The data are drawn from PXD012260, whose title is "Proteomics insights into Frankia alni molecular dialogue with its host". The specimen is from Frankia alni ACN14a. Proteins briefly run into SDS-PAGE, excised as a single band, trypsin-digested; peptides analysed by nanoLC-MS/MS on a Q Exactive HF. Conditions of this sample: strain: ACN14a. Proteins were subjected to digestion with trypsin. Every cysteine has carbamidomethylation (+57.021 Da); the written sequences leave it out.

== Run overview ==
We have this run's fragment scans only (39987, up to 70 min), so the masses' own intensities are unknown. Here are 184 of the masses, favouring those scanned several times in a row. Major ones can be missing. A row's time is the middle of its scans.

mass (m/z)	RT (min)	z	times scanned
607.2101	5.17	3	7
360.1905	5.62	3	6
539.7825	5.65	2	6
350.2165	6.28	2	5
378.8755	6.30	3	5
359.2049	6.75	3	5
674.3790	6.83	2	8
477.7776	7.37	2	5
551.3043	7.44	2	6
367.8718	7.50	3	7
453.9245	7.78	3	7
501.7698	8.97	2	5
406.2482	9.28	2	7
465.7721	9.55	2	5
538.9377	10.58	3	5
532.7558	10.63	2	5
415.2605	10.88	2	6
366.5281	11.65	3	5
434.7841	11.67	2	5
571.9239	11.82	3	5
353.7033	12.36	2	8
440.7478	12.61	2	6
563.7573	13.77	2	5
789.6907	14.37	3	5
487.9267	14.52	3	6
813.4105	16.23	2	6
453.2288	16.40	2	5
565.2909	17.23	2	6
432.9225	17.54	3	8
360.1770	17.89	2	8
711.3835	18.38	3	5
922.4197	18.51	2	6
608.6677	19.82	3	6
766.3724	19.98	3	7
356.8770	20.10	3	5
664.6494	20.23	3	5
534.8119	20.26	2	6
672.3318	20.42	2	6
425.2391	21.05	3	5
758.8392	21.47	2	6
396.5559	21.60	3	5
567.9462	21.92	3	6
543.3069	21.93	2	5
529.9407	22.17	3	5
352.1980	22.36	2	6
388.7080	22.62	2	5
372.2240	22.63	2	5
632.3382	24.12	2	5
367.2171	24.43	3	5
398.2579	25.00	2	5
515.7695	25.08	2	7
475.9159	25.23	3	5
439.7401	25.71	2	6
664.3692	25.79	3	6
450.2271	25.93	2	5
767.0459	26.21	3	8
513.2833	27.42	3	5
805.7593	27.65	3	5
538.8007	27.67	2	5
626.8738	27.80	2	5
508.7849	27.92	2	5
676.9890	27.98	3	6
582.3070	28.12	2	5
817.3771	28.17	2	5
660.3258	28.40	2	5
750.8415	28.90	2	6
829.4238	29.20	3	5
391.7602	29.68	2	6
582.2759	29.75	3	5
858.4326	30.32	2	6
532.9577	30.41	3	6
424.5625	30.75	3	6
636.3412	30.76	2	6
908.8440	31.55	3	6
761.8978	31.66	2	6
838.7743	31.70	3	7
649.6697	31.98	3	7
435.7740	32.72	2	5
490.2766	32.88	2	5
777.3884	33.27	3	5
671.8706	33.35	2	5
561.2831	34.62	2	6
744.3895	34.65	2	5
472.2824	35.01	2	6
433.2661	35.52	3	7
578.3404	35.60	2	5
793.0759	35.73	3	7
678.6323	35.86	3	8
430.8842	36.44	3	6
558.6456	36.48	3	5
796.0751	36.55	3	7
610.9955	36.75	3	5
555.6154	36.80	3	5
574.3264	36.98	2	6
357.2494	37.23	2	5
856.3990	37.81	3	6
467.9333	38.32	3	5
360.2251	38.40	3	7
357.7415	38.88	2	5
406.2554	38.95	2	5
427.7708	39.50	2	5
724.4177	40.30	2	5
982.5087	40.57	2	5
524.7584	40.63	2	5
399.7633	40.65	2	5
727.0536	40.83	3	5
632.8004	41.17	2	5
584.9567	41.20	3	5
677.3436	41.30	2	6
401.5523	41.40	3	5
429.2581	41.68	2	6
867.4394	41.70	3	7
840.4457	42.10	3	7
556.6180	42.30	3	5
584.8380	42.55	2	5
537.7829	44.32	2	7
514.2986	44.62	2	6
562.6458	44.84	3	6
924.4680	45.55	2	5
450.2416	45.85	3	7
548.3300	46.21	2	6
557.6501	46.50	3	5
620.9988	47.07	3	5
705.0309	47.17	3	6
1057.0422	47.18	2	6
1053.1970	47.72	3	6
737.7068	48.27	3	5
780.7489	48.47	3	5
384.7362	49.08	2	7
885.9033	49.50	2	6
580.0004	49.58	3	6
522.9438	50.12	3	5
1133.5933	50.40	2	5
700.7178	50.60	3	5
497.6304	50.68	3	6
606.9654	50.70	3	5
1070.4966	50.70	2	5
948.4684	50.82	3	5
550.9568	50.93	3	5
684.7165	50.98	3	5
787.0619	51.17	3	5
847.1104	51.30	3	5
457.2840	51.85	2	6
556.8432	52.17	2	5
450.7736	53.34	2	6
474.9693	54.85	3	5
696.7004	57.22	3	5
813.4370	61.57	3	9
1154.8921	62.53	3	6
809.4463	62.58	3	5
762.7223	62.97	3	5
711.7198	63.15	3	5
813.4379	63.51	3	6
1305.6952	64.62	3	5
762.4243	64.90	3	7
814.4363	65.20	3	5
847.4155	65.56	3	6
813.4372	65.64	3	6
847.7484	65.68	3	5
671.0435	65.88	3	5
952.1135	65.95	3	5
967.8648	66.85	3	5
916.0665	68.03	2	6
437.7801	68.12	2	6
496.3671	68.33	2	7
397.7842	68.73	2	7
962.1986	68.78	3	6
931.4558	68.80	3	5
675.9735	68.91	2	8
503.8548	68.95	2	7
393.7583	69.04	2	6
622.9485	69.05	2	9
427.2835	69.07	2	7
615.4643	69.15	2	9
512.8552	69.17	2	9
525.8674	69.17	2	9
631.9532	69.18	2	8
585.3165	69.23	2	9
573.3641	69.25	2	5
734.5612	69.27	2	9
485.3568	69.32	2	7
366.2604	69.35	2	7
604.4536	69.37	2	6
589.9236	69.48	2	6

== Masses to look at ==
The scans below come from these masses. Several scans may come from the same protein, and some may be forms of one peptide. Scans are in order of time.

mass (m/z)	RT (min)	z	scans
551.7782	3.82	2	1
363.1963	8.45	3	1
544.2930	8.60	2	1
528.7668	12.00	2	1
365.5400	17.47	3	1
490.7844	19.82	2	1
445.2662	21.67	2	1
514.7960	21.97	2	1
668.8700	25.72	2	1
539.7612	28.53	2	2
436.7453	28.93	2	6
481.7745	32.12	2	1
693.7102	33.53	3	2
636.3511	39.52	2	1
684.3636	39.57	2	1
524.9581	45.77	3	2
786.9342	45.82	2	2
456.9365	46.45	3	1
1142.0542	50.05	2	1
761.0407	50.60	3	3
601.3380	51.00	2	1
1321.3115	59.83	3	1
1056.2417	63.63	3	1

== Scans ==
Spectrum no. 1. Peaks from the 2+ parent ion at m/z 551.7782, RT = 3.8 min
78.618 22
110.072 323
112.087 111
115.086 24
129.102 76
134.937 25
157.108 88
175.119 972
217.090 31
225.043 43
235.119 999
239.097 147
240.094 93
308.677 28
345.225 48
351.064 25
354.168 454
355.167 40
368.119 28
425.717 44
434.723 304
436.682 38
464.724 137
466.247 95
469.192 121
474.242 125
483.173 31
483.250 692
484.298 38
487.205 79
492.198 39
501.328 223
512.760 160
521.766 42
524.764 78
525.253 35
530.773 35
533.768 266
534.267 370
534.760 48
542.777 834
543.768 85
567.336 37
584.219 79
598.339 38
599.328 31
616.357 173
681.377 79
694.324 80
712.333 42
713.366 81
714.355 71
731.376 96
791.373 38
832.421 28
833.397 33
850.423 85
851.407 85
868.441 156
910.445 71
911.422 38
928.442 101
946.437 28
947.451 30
Assignment: HPHDDGLRR (prob. 0.99)
Protein: Transcriptional regulator (FRAAL2174, Q0RNR3)
What each peak is:
m/z 175.119: y(1)
m/z 501.328: y(4)
m/z 616.357: y(5)
m/z 308.677: y(5)²⁺
m/z 731.376: y(6)
m/z 868.441: y(7)
m/z 434.723: y(7)²⁺
m/z 483.250: y(8)²⁺
m/z 235.119: b(2)
m/z 487.205: b(4)
m/z 928.442: b(8)
m/z 464.724: b(8)²⁺
m/z 157.108: y(1)-H2O
m/z 484.298: y(4)-NH3
m/z 598.339: y(5)-H2O
m/z 599.328: y(5)-NH3
m/z 713.366: y(6)-H2O
m/z 714.355: y(6)-NH3
m/z 850.423: y(7)-H2O
m/z 851.407: y(7)-NH3
m/z 425.717: y(7)-H2O²⁺
m/z 474.242: y(8)-H2O²⁺
m/z 354.168: b(3)-H2O
m/z 469.192: b(4)-H2O
m/z 584.219: b(5)-H2O
m/z 911.422: b(8)-NH3
m/z 542.777: p-H2O²⁺
m/z 368.119: HDD internal
m/z 110.072: imm H
m/z 112.087: imm R-NH3

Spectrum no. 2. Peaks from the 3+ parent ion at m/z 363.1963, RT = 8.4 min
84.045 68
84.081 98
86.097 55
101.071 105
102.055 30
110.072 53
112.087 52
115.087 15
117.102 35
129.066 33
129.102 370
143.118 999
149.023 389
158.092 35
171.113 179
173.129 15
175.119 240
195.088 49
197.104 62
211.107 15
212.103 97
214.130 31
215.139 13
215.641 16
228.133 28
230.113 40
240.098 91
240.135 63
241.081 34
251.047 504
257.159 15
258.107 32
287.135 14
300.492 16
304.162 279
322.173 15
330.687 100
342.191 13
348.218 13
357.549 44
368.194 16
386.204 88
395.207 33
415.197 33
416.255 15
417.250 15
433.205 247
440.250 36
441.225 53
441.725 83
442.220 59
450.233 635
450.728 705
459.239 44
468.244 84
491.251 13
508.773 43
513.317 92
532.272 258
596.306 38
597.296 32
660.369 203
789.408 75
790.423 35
Assignment: AVQEKVEER (prob. 0.99)
Protein: Uroporphyrin-III C-methyltransferase (hemD, Q0RS15)
What each peak is:
m/z 175.119: y(1)
m/z 304.162: y(2)
m/z 433.205: y(3)
m/z 532.272: y(4)
m/z 660.369: y(5)
m/z 330.687: y(5)²⁺
m/z 789.408: y(6)
m/z 395.207: y(6)²⁺
m/z 459.239: y(7)²⁺
m/z 508.773: y(8)²⁺
m/z 171.113: b(2)
m/z 158.092: y(1)-NH3
m/z 287.135: y(2)-NH3
m/z 415.197: y(3)-H2O
m/z 322.173: y(5)-NH3²⁺
m/z 386.204: y(6)-H2O²⁺
m/z 450.233: y(7)-H2O²⁺
m/z 450.728: y(7)-NH3²⁺
m/z 143.118: a(2)
m/z 228.133: VQ internal
m/z 230.113: QE-CO internal
m/z 240.098: QE-H2O internal
m/z 258.107: QE internal
m/z 84.045: imm E-H2O
m/z 84.081: imm K-NH3
m/z 101.071: imm Q
m/z 102.055: imm E
m/z 112.087: imm R-NH3

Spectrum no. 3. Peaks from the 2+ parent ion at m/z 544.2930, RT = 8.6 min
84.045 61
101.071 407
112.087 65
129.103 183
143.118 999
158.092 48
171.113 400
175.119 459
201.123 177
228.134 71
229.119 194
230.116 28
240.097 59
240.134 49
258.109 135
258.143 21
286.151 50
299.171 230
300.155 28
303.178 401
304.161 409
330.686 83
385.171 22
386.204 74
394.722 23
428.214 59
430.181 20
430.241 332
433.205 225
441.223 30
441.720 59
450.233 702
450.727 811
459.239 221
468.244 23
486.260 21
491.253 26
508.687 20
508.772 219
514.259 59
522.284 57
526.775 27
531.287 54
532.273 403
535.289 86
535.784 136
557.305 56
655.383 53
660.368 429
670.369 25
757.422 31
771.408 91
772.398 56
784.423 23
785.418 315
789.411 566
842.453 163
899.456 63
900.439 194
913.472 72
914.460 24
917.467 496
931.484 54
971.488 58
Same neutral mass as scan 2, in a different charge state and at about the same time. Shared peaks include that scan's y(2), y(3), y(4), y(5), y(5)²⁺, y(6), y(7)²⁺ and y(8)²⁺.
Assignment: AVQEKVEER (prob. 0.99)
Protein: Uroporphyrin-III C-methyltransferase (hemD, Q0RS15)
What each peak is:
m/z 175.119: y(1)
m/z 304.161: y(2)
m/z 433.205: y(3)
m/z 532.273: y(4)
m/z 660.368: y(5)
m/z 330.686: y(5)²⁺
m/z 789.411: y(6)
m/z 917.467: y(7)
m/z 459.239: y(7)²⁺
m/z 508.772: y(8)²⁺
m/z 171.113: b(2)
m/z 299.171: b(3)
m/z 428.214: b(4)
m/z 655.383: b(6)
m/z 784.423: b(7)
m/z 913.472: b(8)
m/z 158.092: y(1)-NH3
m/z 286.151: y(2)-H2O
m/z 514.259: y(4)-H2O
m/z 771.408: y(6)-H2O
m/z 386.204: y(6)-H2O²⁺
m/z 899.456: y(7)-H2O
m/z 900.439: y(7)-NH3
m/z 450.233: y(7)-H2O²⁺
m/z 450.727: y(7)-NH3²⁺
m/z 143.118: a(2)
m/z 535.289: p-H2O²⁺
m/z 535.784: p-NH3²⁺
m/z 228.134: VQ internal
m/z 230.116: QE-CO internal
m/z 240.097: QE-H2O internal
m/z 240.134: EK-H2O internal
m/z 258.109: QE internal
m/z 258.143: EK internal
m/z 486.260: EKVE internal
m/z 84.045: imm E-H2O
m/z 101.071: imm Q
m/z 112.087: imm R-NH3
Another precursor seems to contribute: VEATRVEQR/2 at m/z 544.30, with b(2) 229.119, b(3) 300.155, y(2) 303.178, y(4) 531.287, b(5) 557.305, b(7) 785.418

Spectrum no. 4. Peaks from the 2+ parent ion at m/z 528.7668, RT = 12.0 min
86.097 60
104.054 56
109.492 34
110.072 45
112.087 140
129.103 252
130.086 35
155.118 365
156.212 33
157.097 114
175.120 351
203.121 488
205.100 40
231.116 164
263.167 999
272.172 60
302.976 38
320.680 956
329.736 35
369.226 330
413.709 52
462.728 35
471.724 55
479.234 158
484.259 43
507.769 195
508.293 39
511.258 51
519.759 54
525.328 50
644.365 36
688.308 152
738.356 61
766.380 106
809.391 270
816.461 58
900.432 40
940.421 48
Assignment: VMADDRPPR (prob. 0.99)
Protein: Transcriptional regulator (FRAAL2174, Q0RNR3)
What each peak is:
m/z 175.120: y(1)
m/z 272.172: y(2)
m/z 369.226: y(3)
m/z 525.328: y(4)
m/z 263.167: y(4)²⁺
m/z 320.680: y(5)²⁺
m/z 413.709: y(7)²⁺
m/z 479.234: y(8)²⁺
m/z 231.116: b(2)
m/z 688.308: b(6)
m/z 508.293: y(4)-NH3
m/z 738.356: y(6)-NH3
m/z 809.391: y(7)-NH3
m/z 940.421: y(8)-NH3
m/z 203.121: a(2)
m/z 519.759: p-H2O²⁺
m/z 104.054: imm M
m/z 112.087: imm R-NH3

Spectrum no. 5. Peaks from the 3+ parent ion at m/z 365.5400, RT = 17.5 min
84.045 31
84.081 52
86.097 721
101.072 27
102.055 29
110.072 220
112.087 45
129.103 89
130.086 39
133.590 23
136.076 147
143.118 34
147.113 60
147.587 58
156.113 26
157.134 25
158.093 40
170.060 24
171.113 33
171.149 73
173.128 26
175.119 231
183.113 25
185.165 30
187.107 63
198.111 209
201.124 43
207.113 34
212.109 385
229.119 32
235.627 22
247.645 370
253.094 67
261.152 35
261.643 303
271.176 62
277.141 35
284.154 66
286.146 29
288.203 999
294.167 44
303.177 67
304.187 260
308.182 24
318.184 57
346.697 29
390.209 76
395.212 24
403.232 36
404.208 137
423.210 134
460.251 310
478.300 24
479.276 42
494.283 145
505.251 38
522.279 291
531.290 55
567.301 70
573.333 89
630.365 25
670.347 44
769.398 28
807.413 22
Assignment: HREVIGDLR (prob. 0.99)
Protein: Transcriptional regulator (FRAAL2174, Q0RNR3)
What each peak is:
m/z 175.119: y(1)
m/z 288.203: y(2)
m/z 403.232: y(3)
m/z 460.251: y(4)
m/z 573.333: y(5)
m/z 479.276: y(8)²⁺
m/z 294.167: b(2)
m/z 147.587: b(2)²⁺
m/z 423.210: b(3)
m/z 212.109: b(3)²⁺
m/z 522.279: b(4)
m/z 261.643: b(4)²⁺
m/z 318.184: b(5)²⁺
m/z 346.697: b(6)²⁺
m/z 807.413: b(7)
m/z 404.208: b(7)²⁺
m/z 158.093: y(1)-NH3
m/z 271.176: y(2)-NH3
m/z 277.141: b(2)-NH3
m/z 505.251: b(4)-NH3
m/z 395.212: a(3)
m/z 494.283: a(4)
m/z 143.118: IG-CO internal
m/z 171.113: IG internal
m/z 201.124: EV-CO internal
m/z 229.119: EV internal
m/z 84.045: imm E-H2O
m/z 86.097: imm L/I
m/z 102.055: imm E
m/z 110.072: imm H
m/z 112.087: imm R-NH3

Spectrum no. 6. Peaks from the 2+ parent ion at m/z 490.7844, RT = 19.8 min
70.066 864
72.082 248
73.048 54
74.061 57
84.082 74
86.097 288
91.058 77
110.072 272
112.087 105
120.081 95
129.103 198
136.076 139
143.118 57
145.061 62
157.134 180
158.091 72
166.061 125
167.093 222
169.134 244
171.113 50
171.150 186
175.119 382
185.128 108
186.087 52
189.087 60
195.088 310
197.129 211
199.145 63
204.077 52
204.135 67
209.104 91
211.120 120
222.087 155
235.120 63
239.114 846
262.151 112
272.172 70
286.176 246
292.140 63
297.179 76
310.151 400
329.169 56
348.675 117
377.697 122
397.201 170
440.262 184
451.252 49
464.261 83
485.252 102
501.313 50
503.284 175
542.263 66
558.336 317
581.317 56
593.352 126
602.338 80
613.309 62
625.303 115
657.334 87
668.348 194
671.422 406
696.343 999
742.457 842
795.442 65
Assignment: THALGLAAAR (prob. 0.99)
Protein: Transcriptional regulator (FRAAL2174, Q0RNR3)
What each peak is:
m/z 175.119: y(1)
m/z 501.313: y(5)
m/z 558.336: y(6)
m/z 671.422: y(7)
m/z 742.457: y(8)
m/z 440.262: y(9)²⁺
m/z 239.114: b(2)
m/z 310.151: b(3)
m/z 158.091: y(1)-NH3
m/z 292.140: b(3)-H2O
m/z 74.061: a(1)
m/z 211.120: a(2)
m/z 86.097: imm L/I
m/z 110.072: imm H
m/z 112.087: imm R-NH3

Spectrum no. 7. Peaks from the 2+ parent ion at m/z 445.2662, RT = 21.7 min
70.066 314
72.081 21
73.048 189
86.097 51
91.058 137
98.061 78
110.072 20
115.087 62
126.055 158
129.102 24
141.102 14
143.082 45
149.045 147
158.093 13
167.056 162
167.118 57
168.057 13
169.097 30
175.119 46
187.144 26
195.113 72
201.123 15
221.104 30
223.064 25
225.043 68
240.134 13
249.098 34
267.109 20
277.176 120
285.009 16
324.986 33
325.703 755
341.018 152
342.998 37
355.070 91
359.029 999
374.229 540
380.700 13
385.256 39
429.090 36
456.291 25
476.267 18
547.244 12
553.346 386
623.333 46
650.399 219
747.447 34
Assignment: AAPPPAPIR (prob. 0.99)
Protein: Uroporphyrin-III C-methyltransferase (hemD, Q0RS15)
What each peak is:
m/z 175.119: y(1)
m/z 385.256: y(3)
m/z 456.291: y(4)
m/z 553.346: y(5)
m/z 277.176: y(5)²⁺
m/z 650.399: y(6)
m/z 325.703: y(6)²⁺
m/z 747.447: y(7)
m/z 374.229: y(7)²⁺
m/z 143.082: b(2)
m/z 240.134: b(3)
m/z 158.093: y(1)-NH3
m/z 115.087: a(2)
m/z 141.102: AP-CO internal
m/z 167.118: PP-CO internal
m/z 169.097: AP internal
m/z 195.113: PP internal
m/z 70.066: imm P
m/z 86.097: imm L/I

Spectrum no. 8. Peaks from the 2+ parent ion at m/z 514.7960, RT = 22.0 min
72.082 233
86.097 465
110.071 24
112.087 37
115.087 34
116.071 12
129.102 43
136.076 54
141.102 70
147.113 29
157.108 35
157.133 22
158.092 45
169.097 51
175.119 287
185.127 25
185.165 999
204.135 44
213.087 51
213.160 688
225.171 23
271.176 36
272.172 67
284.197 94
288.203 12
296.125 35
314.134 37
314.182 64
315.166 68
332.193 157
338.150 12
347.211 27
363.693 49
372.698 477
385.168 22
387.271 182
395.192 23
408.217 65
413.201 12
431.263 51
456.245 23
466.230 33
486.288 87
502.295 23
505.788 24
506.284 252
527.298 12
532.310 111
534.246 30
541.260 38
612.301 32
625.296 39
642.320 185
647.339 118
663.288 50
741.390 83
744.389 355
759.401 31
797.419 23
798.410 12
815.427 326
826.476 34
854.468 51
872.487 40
Assignment: RLQEDVLR (prob. 0.95)
Protein: Transcriptional regulator (FRAAL2174, Q0RNR3)
What each peak is:
m/z 175.119: y(1)
m/z 288.203: y(2)
m/z 387.271: y(3)
m/z 502.295: y(4)
m/z 759.401: y(6)
m/z 872.487: y(7)
m/z 527.298: b(4)
m/z 642.320: b(5)
m/z 741.390: b(6)
m/z 854.468: b(7)
m/z 157.108: y(1)-H2O
m/z 158.092: y(1)-NH3
m/z 271.176: y(2)-NH3
m/z 625.296: b(5)-NH3
m/z 826.476: a(7)
m/z 505.788: p-H2O²⁺
m/z 506.284: p-NH3²⁺
m/z 72.082: imm V
m/z 86.097: imm L/I
m/z 112.087: imm R-NH3
Another precursor seems to contribute: VIAPDTVQGK/2 at m/z 514.29, with y(1) 147.113, y(2) 204.135, b(2) 213.160, b(3) 284.197, y(3) 332.193, y(4) 431.263, y(5) 532.310, y(6) 647.339, y(7) 744.389, y(8) 815.427

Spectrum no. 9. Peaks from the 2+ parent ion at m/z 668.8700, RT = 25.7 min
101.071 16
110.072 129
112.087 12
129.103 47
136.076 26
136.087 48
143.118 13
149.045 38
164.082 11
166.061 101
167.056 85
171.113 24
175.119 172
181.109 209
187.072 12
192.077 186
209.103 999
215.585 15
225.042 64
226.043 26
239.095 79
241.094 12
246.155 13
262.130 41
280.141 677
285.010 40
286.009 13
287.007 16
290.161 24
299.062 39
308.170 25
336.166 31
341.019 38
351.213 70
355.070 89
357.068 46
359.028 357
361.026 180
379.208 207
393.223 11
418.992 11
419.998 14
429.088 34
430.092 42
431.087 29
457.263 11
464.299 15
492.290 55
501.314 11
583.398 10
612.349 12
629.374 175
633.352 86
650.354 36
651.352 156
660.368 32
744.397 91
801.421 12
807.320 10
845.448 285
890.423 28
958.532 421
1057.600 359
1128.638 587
Assignment: AHAVLTDQAALAR (prob. 0.99)
Protein: Transcriptional regulator (FRAAL2174, Q0RNR3)
What each peak is:
m/z 175.119: y(1)
m/z 246.155: y(2)
m/z 501.314: y(5)
m/z 629.374: y(6)
m/z 744.397: y(7)
m/z 845.448: y(8)
m/z 958.532: y(9)
m/z 1057.600: y(10)
m/z 1128.638: y(11)
m/z 633.352: y(12)²⁺
m/z 209.103: b(2)
m/z 280.141: b(3)
m/z 379.208: b(4)
m/z 492.290: b(5)
m/z 612.349: y(6)-NH3
m/z 262.130: b(3)-H2O
m/z 181.109: a(2)
m/z 351.213: a(4)
m/z 464.299: a(5)
m/z 143.118: AV-CO internal
m/z 171.113: AV internal
m/z 308.170: HAV internal
m/z 101.071: imm Q
m/z 110.072: imm H
m/z 112.087: imm R-NH3

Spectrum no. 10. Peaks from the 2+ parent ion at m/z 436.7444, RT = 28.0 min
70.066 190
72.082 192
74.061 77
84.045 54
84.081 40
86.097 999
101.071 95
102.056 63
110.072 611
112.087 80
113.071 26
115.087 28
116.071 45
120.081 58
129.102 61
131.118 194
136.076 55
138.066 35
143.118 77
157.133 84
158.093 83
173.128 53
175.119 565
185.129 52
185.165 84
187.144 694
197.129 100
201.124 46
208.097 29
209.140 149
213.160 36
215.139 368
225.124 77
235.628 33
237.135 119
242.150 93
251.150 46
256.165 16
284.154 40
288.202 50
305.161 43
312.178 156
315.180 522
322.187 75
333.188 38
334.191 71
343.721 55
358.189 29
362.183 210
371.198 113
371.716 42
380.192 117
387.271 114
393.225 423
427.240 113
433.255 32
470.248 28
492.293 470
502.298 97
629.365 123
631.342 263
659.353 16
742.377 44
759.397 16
Relative to scan 8, this peptide measures about 156.10 Da lighter. Shared peaks include scan 8's y(1), y(2), y(3), y(4) and y(6). Moved by the same mass: scan 8's b(4) to 371.198 (b(3) here).
Assignment: LQEDVLR (prob. 0.95)
Protein: Transcriptional regulator (FRAAL2174, Q0RNR3)
What each peak is:
m/z 175.119: y(1)
m/z 288.202: y(2)
m/z 387.271: y(3)
m/z 502.298: y(4)
m/z 631.342: y(5)
m/z 759.397: y(6)
m/z 242.150: b(2)
m/z 371.198: b(3)
m/z 158.093: y(1)-NH3
m/z 742.377: y(6)-NH3
m/z 225.124: b(2)-NH3
m/z 72.082: imm V
m/z 84.045: imm E-H2O
m/z 86.097: imm L/I
m/z 101.071: imm Q
m/z 102.056: imm E
m/z 112.087: imm R-NH3

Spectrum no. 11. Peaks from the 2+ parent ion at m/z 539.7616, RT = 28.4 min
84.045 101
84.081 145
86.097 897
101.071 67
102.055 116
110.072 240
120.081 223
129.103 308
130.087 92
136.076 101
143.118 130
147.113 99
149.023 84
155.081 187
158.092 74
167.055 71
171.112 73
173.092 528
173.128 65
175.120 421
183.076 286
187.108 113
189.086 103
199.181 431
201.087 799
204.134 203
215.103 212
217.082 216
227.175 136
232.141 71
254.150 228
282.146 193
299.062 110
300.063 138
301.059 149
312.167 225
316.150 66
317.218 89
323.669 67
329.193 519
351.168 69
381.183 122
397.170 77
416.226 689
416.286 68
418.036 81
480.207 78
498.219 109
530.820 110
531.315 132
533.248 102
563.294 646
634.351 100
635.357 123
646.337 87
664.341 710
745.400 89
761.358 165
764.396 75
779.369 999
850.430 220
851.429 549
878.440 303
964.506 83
Assignment: EAVDTFSPGR (prob. 0.99)
Protein: Transcriptional regulator (FRAAL2174, Q0RNR3)
What each peak is:
m/z 175.120: y(1)
m/z 232.141: y(2)
m/z 329.193: y(3)
m/z 416.226: y(4)
m/z 563.294: y(5)
m/z 664.341: y(6)
m/z 779.369: y(7)
m/z 878.440: y(8)
m/z 201.087: b(2)
m/z 158.092: y(1)-NH3
m/z 312.167: y(3)-NH3
m/z 646.337: y(6)-H2O
m/z 323.669: y(6)-H2O²⁺
m/z 761.358: y(7)-H2O
m/z 381.183: y(7)-H2O²⁺
m/z 183.076: b(2)-H2O
m/z 397.170: b(4)-H2O
m/z 498.219: b(5)-H2O
m/z 102.055: a(1)
m/z 173.092: a(2)
m/z 143.118: AV-CO internal
m/z 155.081: PG internal
m/z 171.112: AV internal
m/z 187.108: VD-CO internal
m/z 189.086: DT-CO internal
m/z 215.103: VD internal
m/z 217.082: DT internal
m/z 316.150: VDT internal
m/z 84.045: imm E-H2O
m/z 120.081: imm F

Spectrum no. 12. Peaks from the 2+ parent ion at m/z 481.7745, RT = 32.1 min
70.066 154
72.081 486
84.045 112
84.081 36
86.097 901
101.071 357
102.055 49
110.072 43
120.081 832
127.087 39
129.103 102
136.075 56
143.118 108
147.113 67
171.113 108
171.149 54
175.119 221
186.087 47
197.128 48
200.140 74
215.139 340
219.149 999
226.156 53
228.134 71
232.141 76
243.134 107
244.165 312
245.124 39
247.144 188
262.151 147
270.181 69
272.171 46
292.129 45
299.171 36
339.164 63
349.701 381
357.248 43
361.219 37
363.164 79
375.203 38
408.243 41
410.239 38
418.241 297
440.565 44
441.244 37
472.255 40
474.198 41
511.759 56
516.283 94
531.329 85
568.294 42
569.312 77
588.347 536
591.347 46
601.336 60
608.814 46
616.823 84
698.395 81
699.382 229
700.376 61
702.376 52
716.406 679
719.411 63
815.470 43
Assignment: FVQGLGVSR (prob. 0.99)
Protein: Transcriptional regulator (FRAAL2174, Q0RNR3)
What each peak is:
m/z 175.119: y(1)
m/z 262.151: y(2)
m/z 361.219: y(3)
m/z 418.241: y(4)
m/z 531.329: y(5)
m/z 588.347: y(6)
m/z 716.406: y(7)
m/z 815.470: y(8)
m/z 408.243: y(8)²⁺
m/z 247.144: b(2)
m/z 375.203: b(3)
m/z 245.124: y(2)-NH3
m/z 698.395: y(7)-H2O
m/z 699.382: y(7)-NH3
m/z 349.701: y(7)-H2O²⁺
m/z 219.149: a(2)
m/z 143.118: GL-CO internal
m/z 171.113: GL internal
m/z 186.087: QG internal
m/z 200.140: VQ-CO internal
m/z 228.134: VQ internal
m/z 270.181: LGV internal
m/z 299.171: QGL internal
m/z 72.081: imm V
m/z 84.045: imm Q-NH3
m/z 86.097: imm L/I
m/z 101.071: imm Q
m/z 120.081: imm F

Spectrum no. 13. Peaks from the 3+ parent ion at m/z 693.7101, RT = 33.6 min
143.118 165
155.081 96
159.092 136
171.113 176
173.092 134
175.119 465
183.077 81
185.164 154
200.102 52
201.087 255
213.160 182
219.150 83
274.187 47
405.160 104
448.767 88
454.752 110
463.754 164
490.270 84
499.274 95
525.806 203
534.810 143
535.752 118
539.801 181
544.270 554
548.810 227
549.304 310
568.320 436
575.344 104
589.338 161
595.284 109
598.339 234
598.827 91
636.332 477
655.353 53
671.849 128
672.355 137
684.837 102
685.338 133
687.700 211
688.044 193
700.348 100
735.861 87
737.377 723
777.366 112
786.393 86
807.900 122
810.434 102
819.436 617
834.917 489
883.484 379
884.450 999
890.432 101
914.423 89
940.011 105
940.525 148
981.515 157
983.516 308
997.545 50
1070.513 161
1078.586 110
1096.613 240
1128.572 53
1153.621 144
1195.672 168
Assignment: EALKGGRVDAVVFTSSSTVR (prob. 0.99)
Protein: Uroporphyrin-III C-methyltransferase (hemD, Q0RS15)
What each peak is:
m/z 175.119: y(1)
m/z 274.187: y(2)
m/z 549.304: y(5)
m/z 636.332: y(6)
m/z 737.377: y(7)
m/z 884.450: y(8)
m/z 983.516: y(9)
m/z 1153.621: y(11)
m/z 819.436: y(16)²⁺
m/z 883.484: y(17)²⁺
m/z 940.011: y(18)²⁺
m/z 201.087: b(2)
m/z 463.754: b(9)²⁺
m/z 997.545: b(10)
m/z 499.274: b(10)²⁺
m/z 1096.613: b(11)
m/z 548.810: b(11)²⁺
m/z 1195.672: b(12)
m/z 598.339: b(12)²⁺
m/z 810.434: y(16)-H2O²⁺
m/z 183.077: b(2)-H2O
m/z 454.752: b(9)-H2O²⁺
m/z 490.270: b(10)-H2O²⁺
m/z 1078.586: b(11)-H2O
m/z 539.801: b(11)-H2O²⁺
m/z 589.338: b(12)-H2O²⁺
m/z 173.092: a(2)
m/z 687.700: p-H2O³⁺
m/z 688.044: p-NH3³⁺
m/z 143.118: AV-CO internal
m/z 171.113: AV internal

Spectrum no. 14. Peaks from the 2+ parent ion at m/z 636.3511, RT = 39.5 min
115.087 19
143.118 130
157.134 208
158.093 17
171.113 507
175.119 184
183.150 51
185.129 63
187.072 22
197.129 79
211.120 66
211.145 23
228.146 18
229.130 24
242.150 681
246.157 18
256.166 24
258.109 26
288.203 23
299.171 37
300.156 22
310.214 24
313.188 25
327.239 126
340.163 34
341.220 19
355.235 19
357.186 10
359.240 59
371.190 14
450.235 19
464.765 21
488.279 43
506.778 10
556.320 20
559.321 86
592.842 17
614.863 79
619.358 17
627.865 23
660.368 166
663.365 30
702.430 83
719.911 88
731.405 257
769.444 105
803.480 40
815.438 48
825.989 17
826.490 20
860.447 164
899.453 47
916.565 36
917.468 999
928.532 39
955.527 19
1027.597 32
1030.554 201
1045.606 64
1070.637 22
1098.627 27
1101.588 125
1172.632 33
Assignment: VAAIGEATAEALR (prob. 0.99)
Protein: Uroporphyrin-III C-methyltransferase (hemD, Q0RS15)
What each peak is:
m/z 175.119: y(1)
m/z 288.203: y(2)
m/z 359.240: y(3)
m/z 488.279: y(4)
m/z 559.321: y(5)
m/z 660.368: y(6)
m/z 731.405: y(7)
m/z 860.447: y(8)
m/z 917.468: y(9)
m/z 1030.554: y(10)
m/z 1101.588: y(11)
m/z 1172.632: y(12)
m/z 171.113: b(2)
m/z 242.150: b(3)
m/z 355.235: b(4)
m/z 158.093: y(1)-NH3
m/z 899.453: y(9)-H2O
m/z 450.235: y(9)-H2O²⁺
m/z 506.778: y(10)-H2O²⁺
m/z 143.118: a(2)
m/z 327.239: a(4)
m/z 157.134: AI-CO internal
m/z 185.129: AI internal
m/z 187.072: GE internal
m/z 256.166: AAI internal
m/z 258.109: GEA internal
m/z 300.156: IGE internal
m/z 313.188: AAIG internal
m/z 371.190: AIGE internal
Another precursor seems to contribute: ARELTPFIVAR/2 at m/z 636.88, with b(2) 228.146, y(2) 246.157, b(3) 357.186, y(6) 702.430, y(7) 803.480, b(7) 815.438, y(8) 916.565, b(9) 1027.597, y(9) 1045.606, b(10) 1098.627

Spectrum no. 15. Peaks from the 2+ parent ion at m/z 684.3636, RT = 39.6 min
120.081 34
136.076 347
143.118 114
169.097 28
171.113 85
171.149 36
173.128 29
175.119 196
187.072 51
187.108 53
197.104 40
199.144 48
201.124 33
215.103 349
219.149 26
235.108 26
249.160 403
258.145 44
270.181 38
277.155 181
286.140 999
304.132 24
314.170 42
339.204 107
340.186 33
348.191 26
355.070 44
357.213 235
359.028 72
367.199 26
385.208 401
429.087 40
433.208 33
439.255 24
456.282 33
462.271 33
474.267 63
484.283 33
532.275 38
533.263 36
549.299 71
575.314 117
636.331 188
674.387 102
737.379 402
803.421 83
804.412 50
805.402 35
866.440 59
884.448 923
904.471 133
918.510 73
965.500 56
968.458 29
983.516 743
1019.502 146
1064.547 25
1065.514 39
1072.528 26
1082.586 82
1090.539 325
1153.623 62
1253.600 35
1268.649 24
Compared with scan 13, this peptide measures about 711.40 Da lighter. Recurring here: scan 13's y(1), y(5), y(6), y(7), y(8), y(9) and y(11). Shifted by that mass: that scan's b(11) to 385.208 (b(4) here).
Assignment: VDAVVFTSSSTVR (prob. 0.99)
Protein: Uroporphyrin-III C-methyltransferase (hemD, Q0RS15)
What each peak is:
m/z 175.119: y(1)
m/z 462.271: y(4)
m/z 549.299: y(5)
m/z 636.331: y(6)
m/z 737.379: y(7)
m/z 884.448: y(8)
m/z 983.516: y(9)
m/z 1082.586: y(10)
m/z 1153.623: y(11)
m/z 1268.649: y(12)
m/z 215.103: b(2)
m/z 286.140: b(3)
m/z 385.208: b(4)
m/z 532.275: y(5)-NH3
m/z 866.440: y(8)-H2O
m/z 965.500: y(9)-H2O
m/z 367.199: b(4)-H2O
m/z 187.108: a(2)
m/z 258.145: a(3)
m/z 357.213: a(4)
m/z 143.118: AV-CO internal
m/z 171.113: AV internal
m/z 171.149: VV-CO internal
m/z 173.128: TV-CO internal
m/z 187.072: DA internal
m/z 199.144: VV internal
m/z 201.124: TV internal
m/z 270.181: AVV internal
m/z 120.081: imm F
Another precursor seems to contribute: LYADTEVTGLER/2 at m/z 683.85, with b(2) 277.155, b(3) 348.191, y(4) 474.267, y(5) 575.314, y(6) 674.387, y(7) 803.421, y(8) 904.471, y(9) 1019.502, y(10) 1090.539, y(11) 1253.600

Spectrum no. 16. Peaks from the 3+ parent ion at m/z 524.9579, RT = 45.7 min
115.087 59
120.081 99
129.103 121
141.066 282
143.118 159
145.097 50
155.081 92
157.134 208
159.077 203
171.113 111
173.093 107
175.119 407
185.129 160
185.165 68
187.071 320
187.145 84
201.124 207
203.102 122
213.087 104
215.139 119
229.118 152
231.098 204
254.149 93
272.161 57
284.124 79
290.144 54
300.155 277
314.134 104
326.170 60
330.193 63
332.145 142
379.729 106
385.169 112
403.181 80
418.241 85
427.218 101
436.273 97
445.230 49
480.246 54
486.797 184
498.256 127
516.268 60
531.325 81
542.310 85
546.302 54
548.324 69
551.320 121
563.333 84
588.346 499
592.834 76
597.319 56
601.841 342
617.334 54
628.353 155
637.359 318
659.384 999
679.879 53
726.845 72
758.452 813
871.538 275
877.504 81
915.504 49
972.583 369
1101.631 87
Assignment: ADIATETLVAGLKDR (prob. 0.99)
Protein: Uroporphyrin-III C-methyltransferase (hemD, Q0RS15)
What each peak is:
m/z 175.119: y(1)
m/z 290.144: y(2)
m/z 418.241: y(3)
m/z 531.325: y(4)
m/z 588.346: y(5)
m/z 659.384: y(6)
m/z 330.193: y(6)²⁺
m/z 758.452: y(7)
m/z 379.729: y(7)²⁺
m/z 871.538: y(8)
m/z 436.273: y(8)²⁺
m/z 972.583: y(9)
m/z 486.797: y(9)²⁺
m/z 1101.631: y(10)
m/z 551.320: y(10)²⁺
m/z 601.841: y(11)²⁺
m/z 637.359: y(12)²⁺
m/z 187.071: b(2)
m/z 300.155: b(3)
m/z 542.310: y(10)-H2O²⁺
m/z 592.834: y(11)-H2O²⁺
m/z 628.353: y(12)-H2O²⁺
m/z 159.077: a(2)
m/z 272.161: a(3)
m/z 143.118: VA-CO internal
m/z 145.097: AT-CO internal
m/z 155.081: AT-H2O internal
m/z 157.134: IA-CO internal
m/z 171.113: VA internal
m/z 173.093: AT internal
m/z 185.129: IA internal
m/z 187.145: TL-CO internal
m/z 201.124: DI-CO internal
m/z 203.102: TE-CO internal
m/z 213.087: TE-H2O internal
m/z 215.139: TL internal
m/z 229.118: DI internal
m/z 231.098: TE internal
m/z 314.134: TET-H2O internal
m/z 332.145: TET internal
m/z 403.181: ATET internal
m/z 445.230: TETL internal

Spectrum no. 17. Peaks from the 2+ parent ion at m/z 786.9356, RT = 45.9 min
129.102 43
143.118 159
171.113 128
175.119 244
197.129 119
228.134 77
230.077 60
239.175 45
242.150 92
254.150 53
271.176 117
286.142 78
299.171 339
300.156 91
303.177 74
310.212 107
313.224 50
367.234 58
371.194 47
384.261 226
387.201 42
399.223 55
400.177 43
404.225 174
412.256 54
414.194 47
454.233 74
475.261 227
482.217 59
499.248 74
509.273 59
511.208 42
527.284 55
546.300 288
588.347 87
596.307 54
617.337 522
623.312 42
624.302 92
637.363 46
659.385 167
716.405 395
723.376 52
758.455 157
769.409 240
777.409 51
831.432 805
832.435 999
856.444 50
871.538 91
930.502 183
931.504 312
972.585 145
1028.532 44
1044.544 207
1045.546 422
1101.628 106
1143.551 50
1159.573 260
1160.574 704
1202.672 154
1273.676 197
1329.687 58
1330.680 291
The same neutral mass as scan 16, in a different charge state and at about the same time. Recurring here: scan 16's y(1), y(5), y(6), y(7), y(8), y(9), y(10) and y(12)²⁺.
Assignment: ADIATETLVAGLKDR (prob. 0.90)
Protein: Uroporphyrin-III C-methyltransferase (hemD, Q0RS15)
What each peak is:
m/z 175.119: y(1)
m/z 588.347: y(5)
m/z 659.385: y(6)
m/z 758.455: y(7)
m/z 871.538: y(8)
m/z 972.585: y(9)
m/z 1101.628: y(10)
m/z 1202.672: y(11)
m/z 637.363: y(12)²⁺
m/z 300.156: b(3)
m/z 371.194: b(4)
m/z 454.233: b(5)-H2O
Another precursor seems to contribute: AGIGLDNVDVAAATQR/2 at m/z 785.91, with b(3) 242.150, b(4) 299.171, y(2) 303.177, y(3) 404.225, b(5) 412.256, y(4) 475.261, b(6) 527.284, y(5) 546.300, y(6) 617.337, y(7) 716.405, y(8) 831.432, y(9) 930.502, y(10) 1044.544, y(11) 1159.573

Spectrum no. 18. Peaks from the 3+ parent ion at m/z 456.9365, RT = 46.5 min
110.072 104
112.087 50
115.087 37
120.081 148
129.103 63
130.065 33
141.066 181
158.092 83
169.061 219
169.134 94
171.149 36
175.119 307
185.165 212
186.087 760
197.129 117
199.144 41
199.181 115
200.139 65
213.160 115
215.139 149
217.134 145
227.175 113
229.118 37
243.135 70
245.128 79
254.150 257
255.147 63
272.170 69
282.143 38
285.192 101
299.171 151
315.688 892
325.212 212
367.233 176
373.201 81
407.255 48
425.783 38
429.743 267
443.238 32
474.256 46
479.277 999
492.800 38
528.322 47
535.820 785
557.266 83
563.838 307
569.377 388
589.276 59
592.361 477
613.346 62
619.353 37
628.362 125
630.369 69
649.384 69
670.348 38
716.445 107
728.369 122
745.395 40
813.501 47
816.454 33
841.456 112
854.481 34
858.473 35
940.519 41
Assignment: ANLLVLDGLRER (prob. 0.99)
Protein: Transcriptional regulator (FRAAL2174, Q0RNR3)
What each peak is:
m/z 175.119: y(1)
m/z 630.369: y(5)
m/z 315.688: y(5)²⁺
m/z 745.395: y(6)
m/z 373.201: y(6)²⁺
m/z 858.473: y(7)
m/z 429.743: y(7)²⁺
m/z 479.277: y(8)²⁺
m/z 535.820: y(9)²⁺
m/z 592.361: y(10)²⁺
m/z 649.384: y(11)²⁺
m/z 186.087: b(2)
m/z 299.171: b(3)
m/z 443.238: y(3)-NH3
m/z 613.346: y(5)-NH3
m/z 728.369: y(6)-NH3
m/z 841.456: y(7)-NH3
m/z 940.519: y(8)-NH3
m/z 169.061: b(2)-NH3
m/z 282.143: b(3)-NH3
m/z 158.092: a(2)
m/z 185.165: LV-CO internal
m/z 199.181: LL-CO internal
m/z 213.160: LV internal
m/z 227.175: LL internal
m/z 229.118: LD internal
m/z 112.087: imm R-NH3

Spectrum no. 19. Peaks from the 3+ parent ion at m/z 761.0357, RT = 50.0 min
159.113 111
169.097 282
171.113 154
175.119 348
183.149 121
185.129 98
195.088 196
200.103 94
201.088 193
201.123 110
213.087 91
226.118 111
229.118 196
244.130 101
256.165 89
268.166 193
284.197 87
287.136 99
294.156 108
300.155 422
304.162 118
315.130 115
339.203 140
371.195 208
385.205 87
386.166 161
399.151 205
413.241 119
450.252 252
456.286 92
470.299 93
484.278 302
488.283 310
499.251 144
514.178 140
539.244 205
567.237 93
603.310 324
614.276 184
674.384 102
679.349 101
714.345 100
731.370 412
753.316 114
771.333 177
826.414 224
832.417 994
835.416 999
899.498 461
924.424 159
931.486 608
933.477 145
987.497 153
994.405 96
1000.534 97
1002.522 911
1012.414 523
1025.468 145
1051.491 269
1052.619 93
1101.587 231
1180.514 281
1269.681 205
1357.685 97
Assignment: LDAAGADPDGEPAVAVTQDALER (prob. 0.99)
Protein: Transcriptional regulator (FRAAL2174, Q0RNR3)
What each peak is:
m/z 175.119: y(1)
m/z 304.162: y(2)
m/z 488.283: y(4)
m/z 603.310: y(5)
m/z 731.370: y(6)
m/z 832.417: y(7)
m/z 931.486: y(8)
m/z 1002.522: y(9)
m/z 1101.587: y(10)
m/z 1269.681: y(12)
m/z 229.118: b(2)
m/z 300.155: b(3)
m/z 371.195: b(4)
m/z 499.251: b(6)
m/z 614.276: b(7)
m/z 1012.414: b(11)
m/z 1180.514: b(13)
m/z 287.136: y(2)-NH3
m/z 714.345: y(6)-NH3
m/z 994.405: b(11)-H2O
m/z 201.123: a(2)
m/z 169.097: PA internal
m/z 171.113: AV internal
m/z 185.129: AL internal
m/z 200.103: AAG internal
m/z 213.087: DP internal
m/z 268.166: PAV internal
m/z 315.130: QDA internal
m/z 339.203: PAVA internal
m/z 399.151: ADPD internal

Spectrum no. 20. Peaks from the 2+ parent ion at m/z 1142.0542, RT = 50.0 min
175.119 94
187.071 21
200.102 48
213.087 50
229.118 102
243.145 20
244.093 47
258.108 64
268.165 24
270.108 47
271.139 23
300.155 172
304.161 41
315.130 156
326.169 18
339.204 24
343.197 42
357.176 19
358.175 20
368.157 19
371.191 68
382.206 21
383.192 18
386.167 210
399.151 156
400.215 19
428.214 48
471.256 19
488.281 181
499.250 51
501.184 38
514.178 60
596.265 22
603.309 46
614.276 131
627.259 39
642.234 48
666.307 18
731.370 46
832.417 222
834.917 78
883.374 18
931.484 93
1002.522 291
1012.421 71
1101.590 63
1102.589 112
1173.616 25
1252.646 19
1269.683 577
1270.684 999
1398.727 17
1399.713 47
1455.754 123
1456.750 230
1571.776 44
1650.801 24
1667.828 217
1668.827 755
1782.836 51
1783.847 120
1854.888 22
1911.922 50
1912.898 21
Assignment: LDAAGADPDGEPAVAVTQDALER with an M+2 precursor (prob. 0.99)
Protein: Transcriptional regulator (FRAAL2174, Q0RNR3)
What each peak is:
m/z 175.119: y(1)
m/z 304.161: y(2)
m/z 488.281: y(4)
m/z 603.309: y(5)
m/z 731.370: y(6)
m/z 832.417: y(7)
m/z 931.484: y(8)
m/z 1002.522: y(9)
m/z 1101.590: y(10)
m/z 1269.683: y(12)
m/z 1398.727: y(13)
m/z 1455.754: y(14)
m/z 1667.828: y(16)
m/z 1782.836: y(17)
m/z 229.118: b(2)
m/z 300.155: b(3)
m/z 371.191: b(4)
m/z 428.214: b(5)
m/z 499.250: b(6)
m/z 614.276: b(7)
m/z 883.374: b(10)
m/z 1012.421: b(11)
m/z 400.215: y(3)-NH3
m/z 471.256: y(4)-NH3
m/z 1252.646: y(12)-NH3
m/z 1650.801: y(16)-NH3
m/z 596.265: b(7)-H2O
m/z 343.197: a(4)
m/z 187.071: DA internal
m/z 200.102: AAG internal
m/z 213.087: DP internal
m/z 244.093: QD internal
m/z 258.108: DAA internal
m/z 268.165: PAV internal
m/z 270.108: PDG internal
m/z 271.139: AAGA internal
m/z 315.130: QDA internal
m/z 339.204: PAVA internal
m/z 399.151: ADPD internal
m/z 1102.589: y(10) isotope
m/z 1270.684: y(12) isotope
m/z 1456.750: y(14) isotope
m/z 1668.827: y(16) isotope
m/z 1783.847: y(17) isotope

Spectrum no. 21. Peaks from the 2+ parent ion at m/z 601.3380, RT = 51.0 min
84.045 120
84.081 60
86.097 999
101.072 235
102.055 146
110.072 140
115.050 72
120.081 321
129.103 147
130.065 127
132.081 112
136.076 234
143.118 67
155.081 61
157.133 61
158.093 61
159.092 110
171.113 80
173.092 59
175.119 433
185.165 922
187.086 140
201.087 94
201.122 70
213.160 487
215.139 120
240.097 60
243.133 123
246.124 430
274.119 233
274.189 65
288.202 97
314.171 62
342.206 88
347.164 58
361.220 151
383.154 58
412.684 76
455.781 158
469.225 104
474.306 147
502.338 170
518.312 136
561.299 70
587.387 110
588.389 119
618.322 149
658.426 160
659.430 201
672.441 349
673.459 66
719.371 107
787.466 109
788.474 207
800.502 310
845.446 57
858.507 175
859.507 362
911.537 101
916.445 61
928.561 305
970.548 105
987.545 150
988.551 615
Assignment: SWQQGITLLR (prob. 0.99)
Protein: Transcriptional regulator (FRAAL2174, Q0RNR3)
What each peak is:
m/z 175.119: y(1)
m/z 288.202: y(2)
m/z 502.338: y(4)
m/z 672.441: y(6)
m/z 800.502: y(7)
m/z 928.561: y(8)
m/z 274.119: b(2)
m/z 158.093: y(1)-NH3
m/z 911.537: y(8)-NH3
m/z 455.781: y(8)-H2O²⁺
m/z 246.124: a(2)
m/z 84.045: imm Q-NH3
m/z 86.097: imm L/I
m/z 101.072: imm Q
m/z 159.092: imm W
Another precursor seems to contribute: VLEAEALISVR/2 at m/z 600.35, with b(2) 213.160, y(2) 274.189, b(3) 342.206, y(3) 361.220, y(4) 474.306, y(5) 587.387, y(6) 658.426, y(7) 787.466, y(8) 858.507, y(9) 987.545

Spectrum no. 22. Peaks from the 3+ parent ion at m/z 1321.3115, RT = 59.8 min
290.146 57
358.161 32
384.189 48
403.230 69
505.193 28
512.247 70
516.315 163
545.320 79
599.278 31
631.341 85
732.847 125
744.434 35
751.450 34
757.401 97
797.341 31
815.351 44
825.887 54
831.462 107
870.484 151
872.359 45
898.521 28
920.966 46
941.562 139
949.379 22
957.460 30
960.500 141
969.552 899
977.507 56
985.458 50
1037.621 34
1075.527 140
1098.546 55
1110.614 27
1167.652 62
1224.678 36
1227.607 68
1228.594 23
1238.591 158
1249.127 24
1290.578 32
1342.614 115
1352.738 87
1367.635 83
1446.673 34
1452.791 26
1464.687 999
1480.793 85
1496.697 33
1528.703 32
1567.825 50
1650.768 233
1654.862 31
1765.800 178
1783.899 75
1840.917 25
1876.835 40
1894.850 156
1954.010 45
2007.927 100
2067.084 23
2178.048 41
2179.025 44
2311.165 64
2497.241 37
Assignment: AFGIRPDLVPTGQQSSEGLLEDWPEYDESLDLLDR with an M+1 precursor (prob. 0.99)
Protein: Uroporphyrin-III C-methyltransferase (hemD, Q0RS15)
What each peak is:
m/z 290.146: y(2)
m/z 403.230: y(3)
m/z 516.315: y(4)
m/z 631.341: y(5)
m/z 744.434: y(6)
m/z 831.462: y(7)
m/z 960.500: y(8)
m/z 1075.527: y(9)
m/z 1238.591: y(10)
m/z 1367.635: y(11)
m/z 1464.687: y(12)
m/z 732.847: y(12)²⁺
m/z 1650.768: y(13)
m/z 825.887: y(13)²⁺
m/z 1765.800: y(14)
m/z 1894.850: y(15)
m/z 2007.927: y(16)
m/z 2178.048: y(18)
m/z 1496.697: y(26)²⁺
m/z 545.320: b(5)
m/z 757.401: b(7)
m/z 870.484: b(8)
m/z 969.552: b(9)
m/z 1167.652: b(11)
m/z 1224.678: b(12)
m/z 1352.738: b(13)
m/z 1480.793: b(14)
m/z 1567.825: b(15)
m/z 1654.862: b(16)
m/z 1783.899: b(17)
m/z 1840.917: b(18)
m/z 920.966: b(18)²⁺
m/z 1954.010: b(19)
m/z 977.507: b(19)²⁺
m/z 2067.084: b(20)
m/z 2311.165: b(22)
m/z 2497.241: b(23)
m/z 1249.127: b(23)²⁺
m/z 1446.673: y(12)-H2O
m/z 1876.835: y(15)-H2O
m/z 941.562: a(9)
m/z 1452.791: a(14)
m/z 358.161: LED internal
m/z 384.189: PTGQ internal
m/z 505.193: PEYD internal
m/z 512.247: PTGQQ internal
m/z 599.278: PTGQQS internal

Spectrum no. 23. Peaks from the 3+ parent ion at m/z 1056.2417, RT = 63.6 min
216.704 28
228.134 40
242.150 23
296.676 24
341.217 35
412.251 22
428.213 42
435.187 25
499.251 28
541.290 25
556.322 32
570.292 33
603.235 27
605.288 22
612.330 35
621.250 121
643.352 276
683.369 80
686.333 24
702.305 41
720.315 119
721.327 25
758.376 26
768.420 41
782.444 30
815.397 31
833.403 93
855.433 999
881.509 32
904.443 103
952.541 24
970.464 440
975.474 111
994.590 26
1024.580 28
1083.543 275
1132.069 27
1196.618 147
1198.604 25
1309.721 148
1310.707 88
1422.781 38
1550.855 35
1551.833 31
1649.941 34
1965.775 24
Assignment: DAFTDAVLAAIDAGAIVQILLLDPDSPAAAAR with an M+2 precursor (prob. 0.99)
Protein: Transcriptional regulator (FRAAL2174, Q0RNR3)
What each peak is:
m/z 556.322: y(6)
m/z 643.352: y(7)
m/z 758.376: y(8)
m/z 855.433: y(9)
m/z 428.213: y(9)²⁺
m/z 970.464: y(10)
m/z 1083.543: y(11)
m/z 1196.618: y(12)
m/z 1309.721: y(13)
m/z 1422.781: y(14)
m/z 1550.855: y(15)
m/z 1649.941: y(16)
m/z 435.187: b(4)
m/z 621.250: b(6)
m/z 720.315: b(7)
m/z 833.403: b(8)
m/z 904.443: b(9)
m/z 975.474: b(10)
m/z 603.235: b(6)-H2O
m/z 702.305: b(7)-H2O
m/z 815.397: b(8)-H2O
m/z 228.134: VQ internal
m/z 242.150: QI internal
m/z 341.217: IVQ internal

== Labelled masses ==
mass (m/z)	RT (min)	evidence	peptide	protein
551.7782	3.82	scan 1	HPHDDGLRR	Transcriptional regulator (Q0RNR3)
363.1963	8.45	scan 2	AVQEKVEER	hemD
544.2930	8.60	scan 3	AVQEKVEER	hemD
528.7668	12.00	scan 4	VMADDRPPR	Transcriptional regulator (Q0RNR3)
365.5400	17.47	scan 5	HREVIGDLR	Transcriptional regulator (Q0RNR3)
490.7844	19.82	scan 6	THALGLAAAR	Transcriptional regulator (Q0RNR3)
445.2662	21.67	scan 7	AAPPPAPIR	hemD
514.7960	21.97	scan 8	RLQEDVLR	Transcriptional regulator (Q0RNR3)
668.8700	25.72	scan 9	AHAVLTDQAALAR	Transcriptional regulator (Q0RNR3)
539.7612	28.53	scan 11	EAVDTFSPGR	Transcriptional regulator (Q0RNR3)
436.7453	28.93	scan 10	LQEDVLR	Transcriptional regulator (Q0RNR3)
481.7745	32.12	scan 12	FVQGLGVSR	Transcriptional regulator (Q0RNR3)
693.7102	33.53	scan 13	EALKGGRVDAVVFTSSSTVR	hemD
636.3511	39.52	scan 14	VAAIGEATAEALR	hemD
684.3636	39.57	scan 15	VDAVVFTSSSTVR	hemD
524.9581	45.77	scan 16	ADIATETLVAGLKDR	hemD
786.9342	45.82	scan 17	ADIATETLVAGLKDR	hemD
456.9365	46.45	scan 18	ANLLVLDGLRER	Transcriptional regulator (Q0RNR3)
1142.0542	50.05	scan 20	LDAAGADPDGEPAVAVTQDALER with an M+2 precursor	Transcriptional regulator (Q0RNR3)
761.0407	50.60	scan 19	LDAAGADPDGEPAVAVTQDALER	Transcriptional regulator (Q0RNR3)
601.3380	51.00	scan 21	SWQQGITLLR	Transcriptional regulator (Q0RNR3)
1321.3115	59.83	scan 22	AFGIRPDLVPTGQQSSEGLLEDWPEYDESLDLLDR with an M+1 precursor	hemD
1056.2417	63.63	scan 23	DAFTDAVLAAIDAGAIVQILLLDPDSPAAAAR with an M+2 precursor	Transcriptional regulator (Q0RNR3)

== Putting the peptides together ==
- Scans 1, 4, 5, 6, 8, 9, 10, 11, 12, 18, 19, 20, 21 and 23: 13 peptides of Transcriptional regulator (FRAAL2174, Q0RNR3). These scans cover residues 78-86, 181-189, 195-203, 241-248, 294-306, 360-368, 693-702, 785-794, 825-847, 1014-1023, 1089-1120 and 1136-1147 of its 1326 residues.
- Scans 2, 3, 7, 13, 14, 15, 16, 17 and 22: 7 peptides of Uroporphyrin-III C-methyltransferase (hemD, Q0RS15). These scans cover residues 397-405, 417-464, 470-484 and 499-527 of its 606 residues.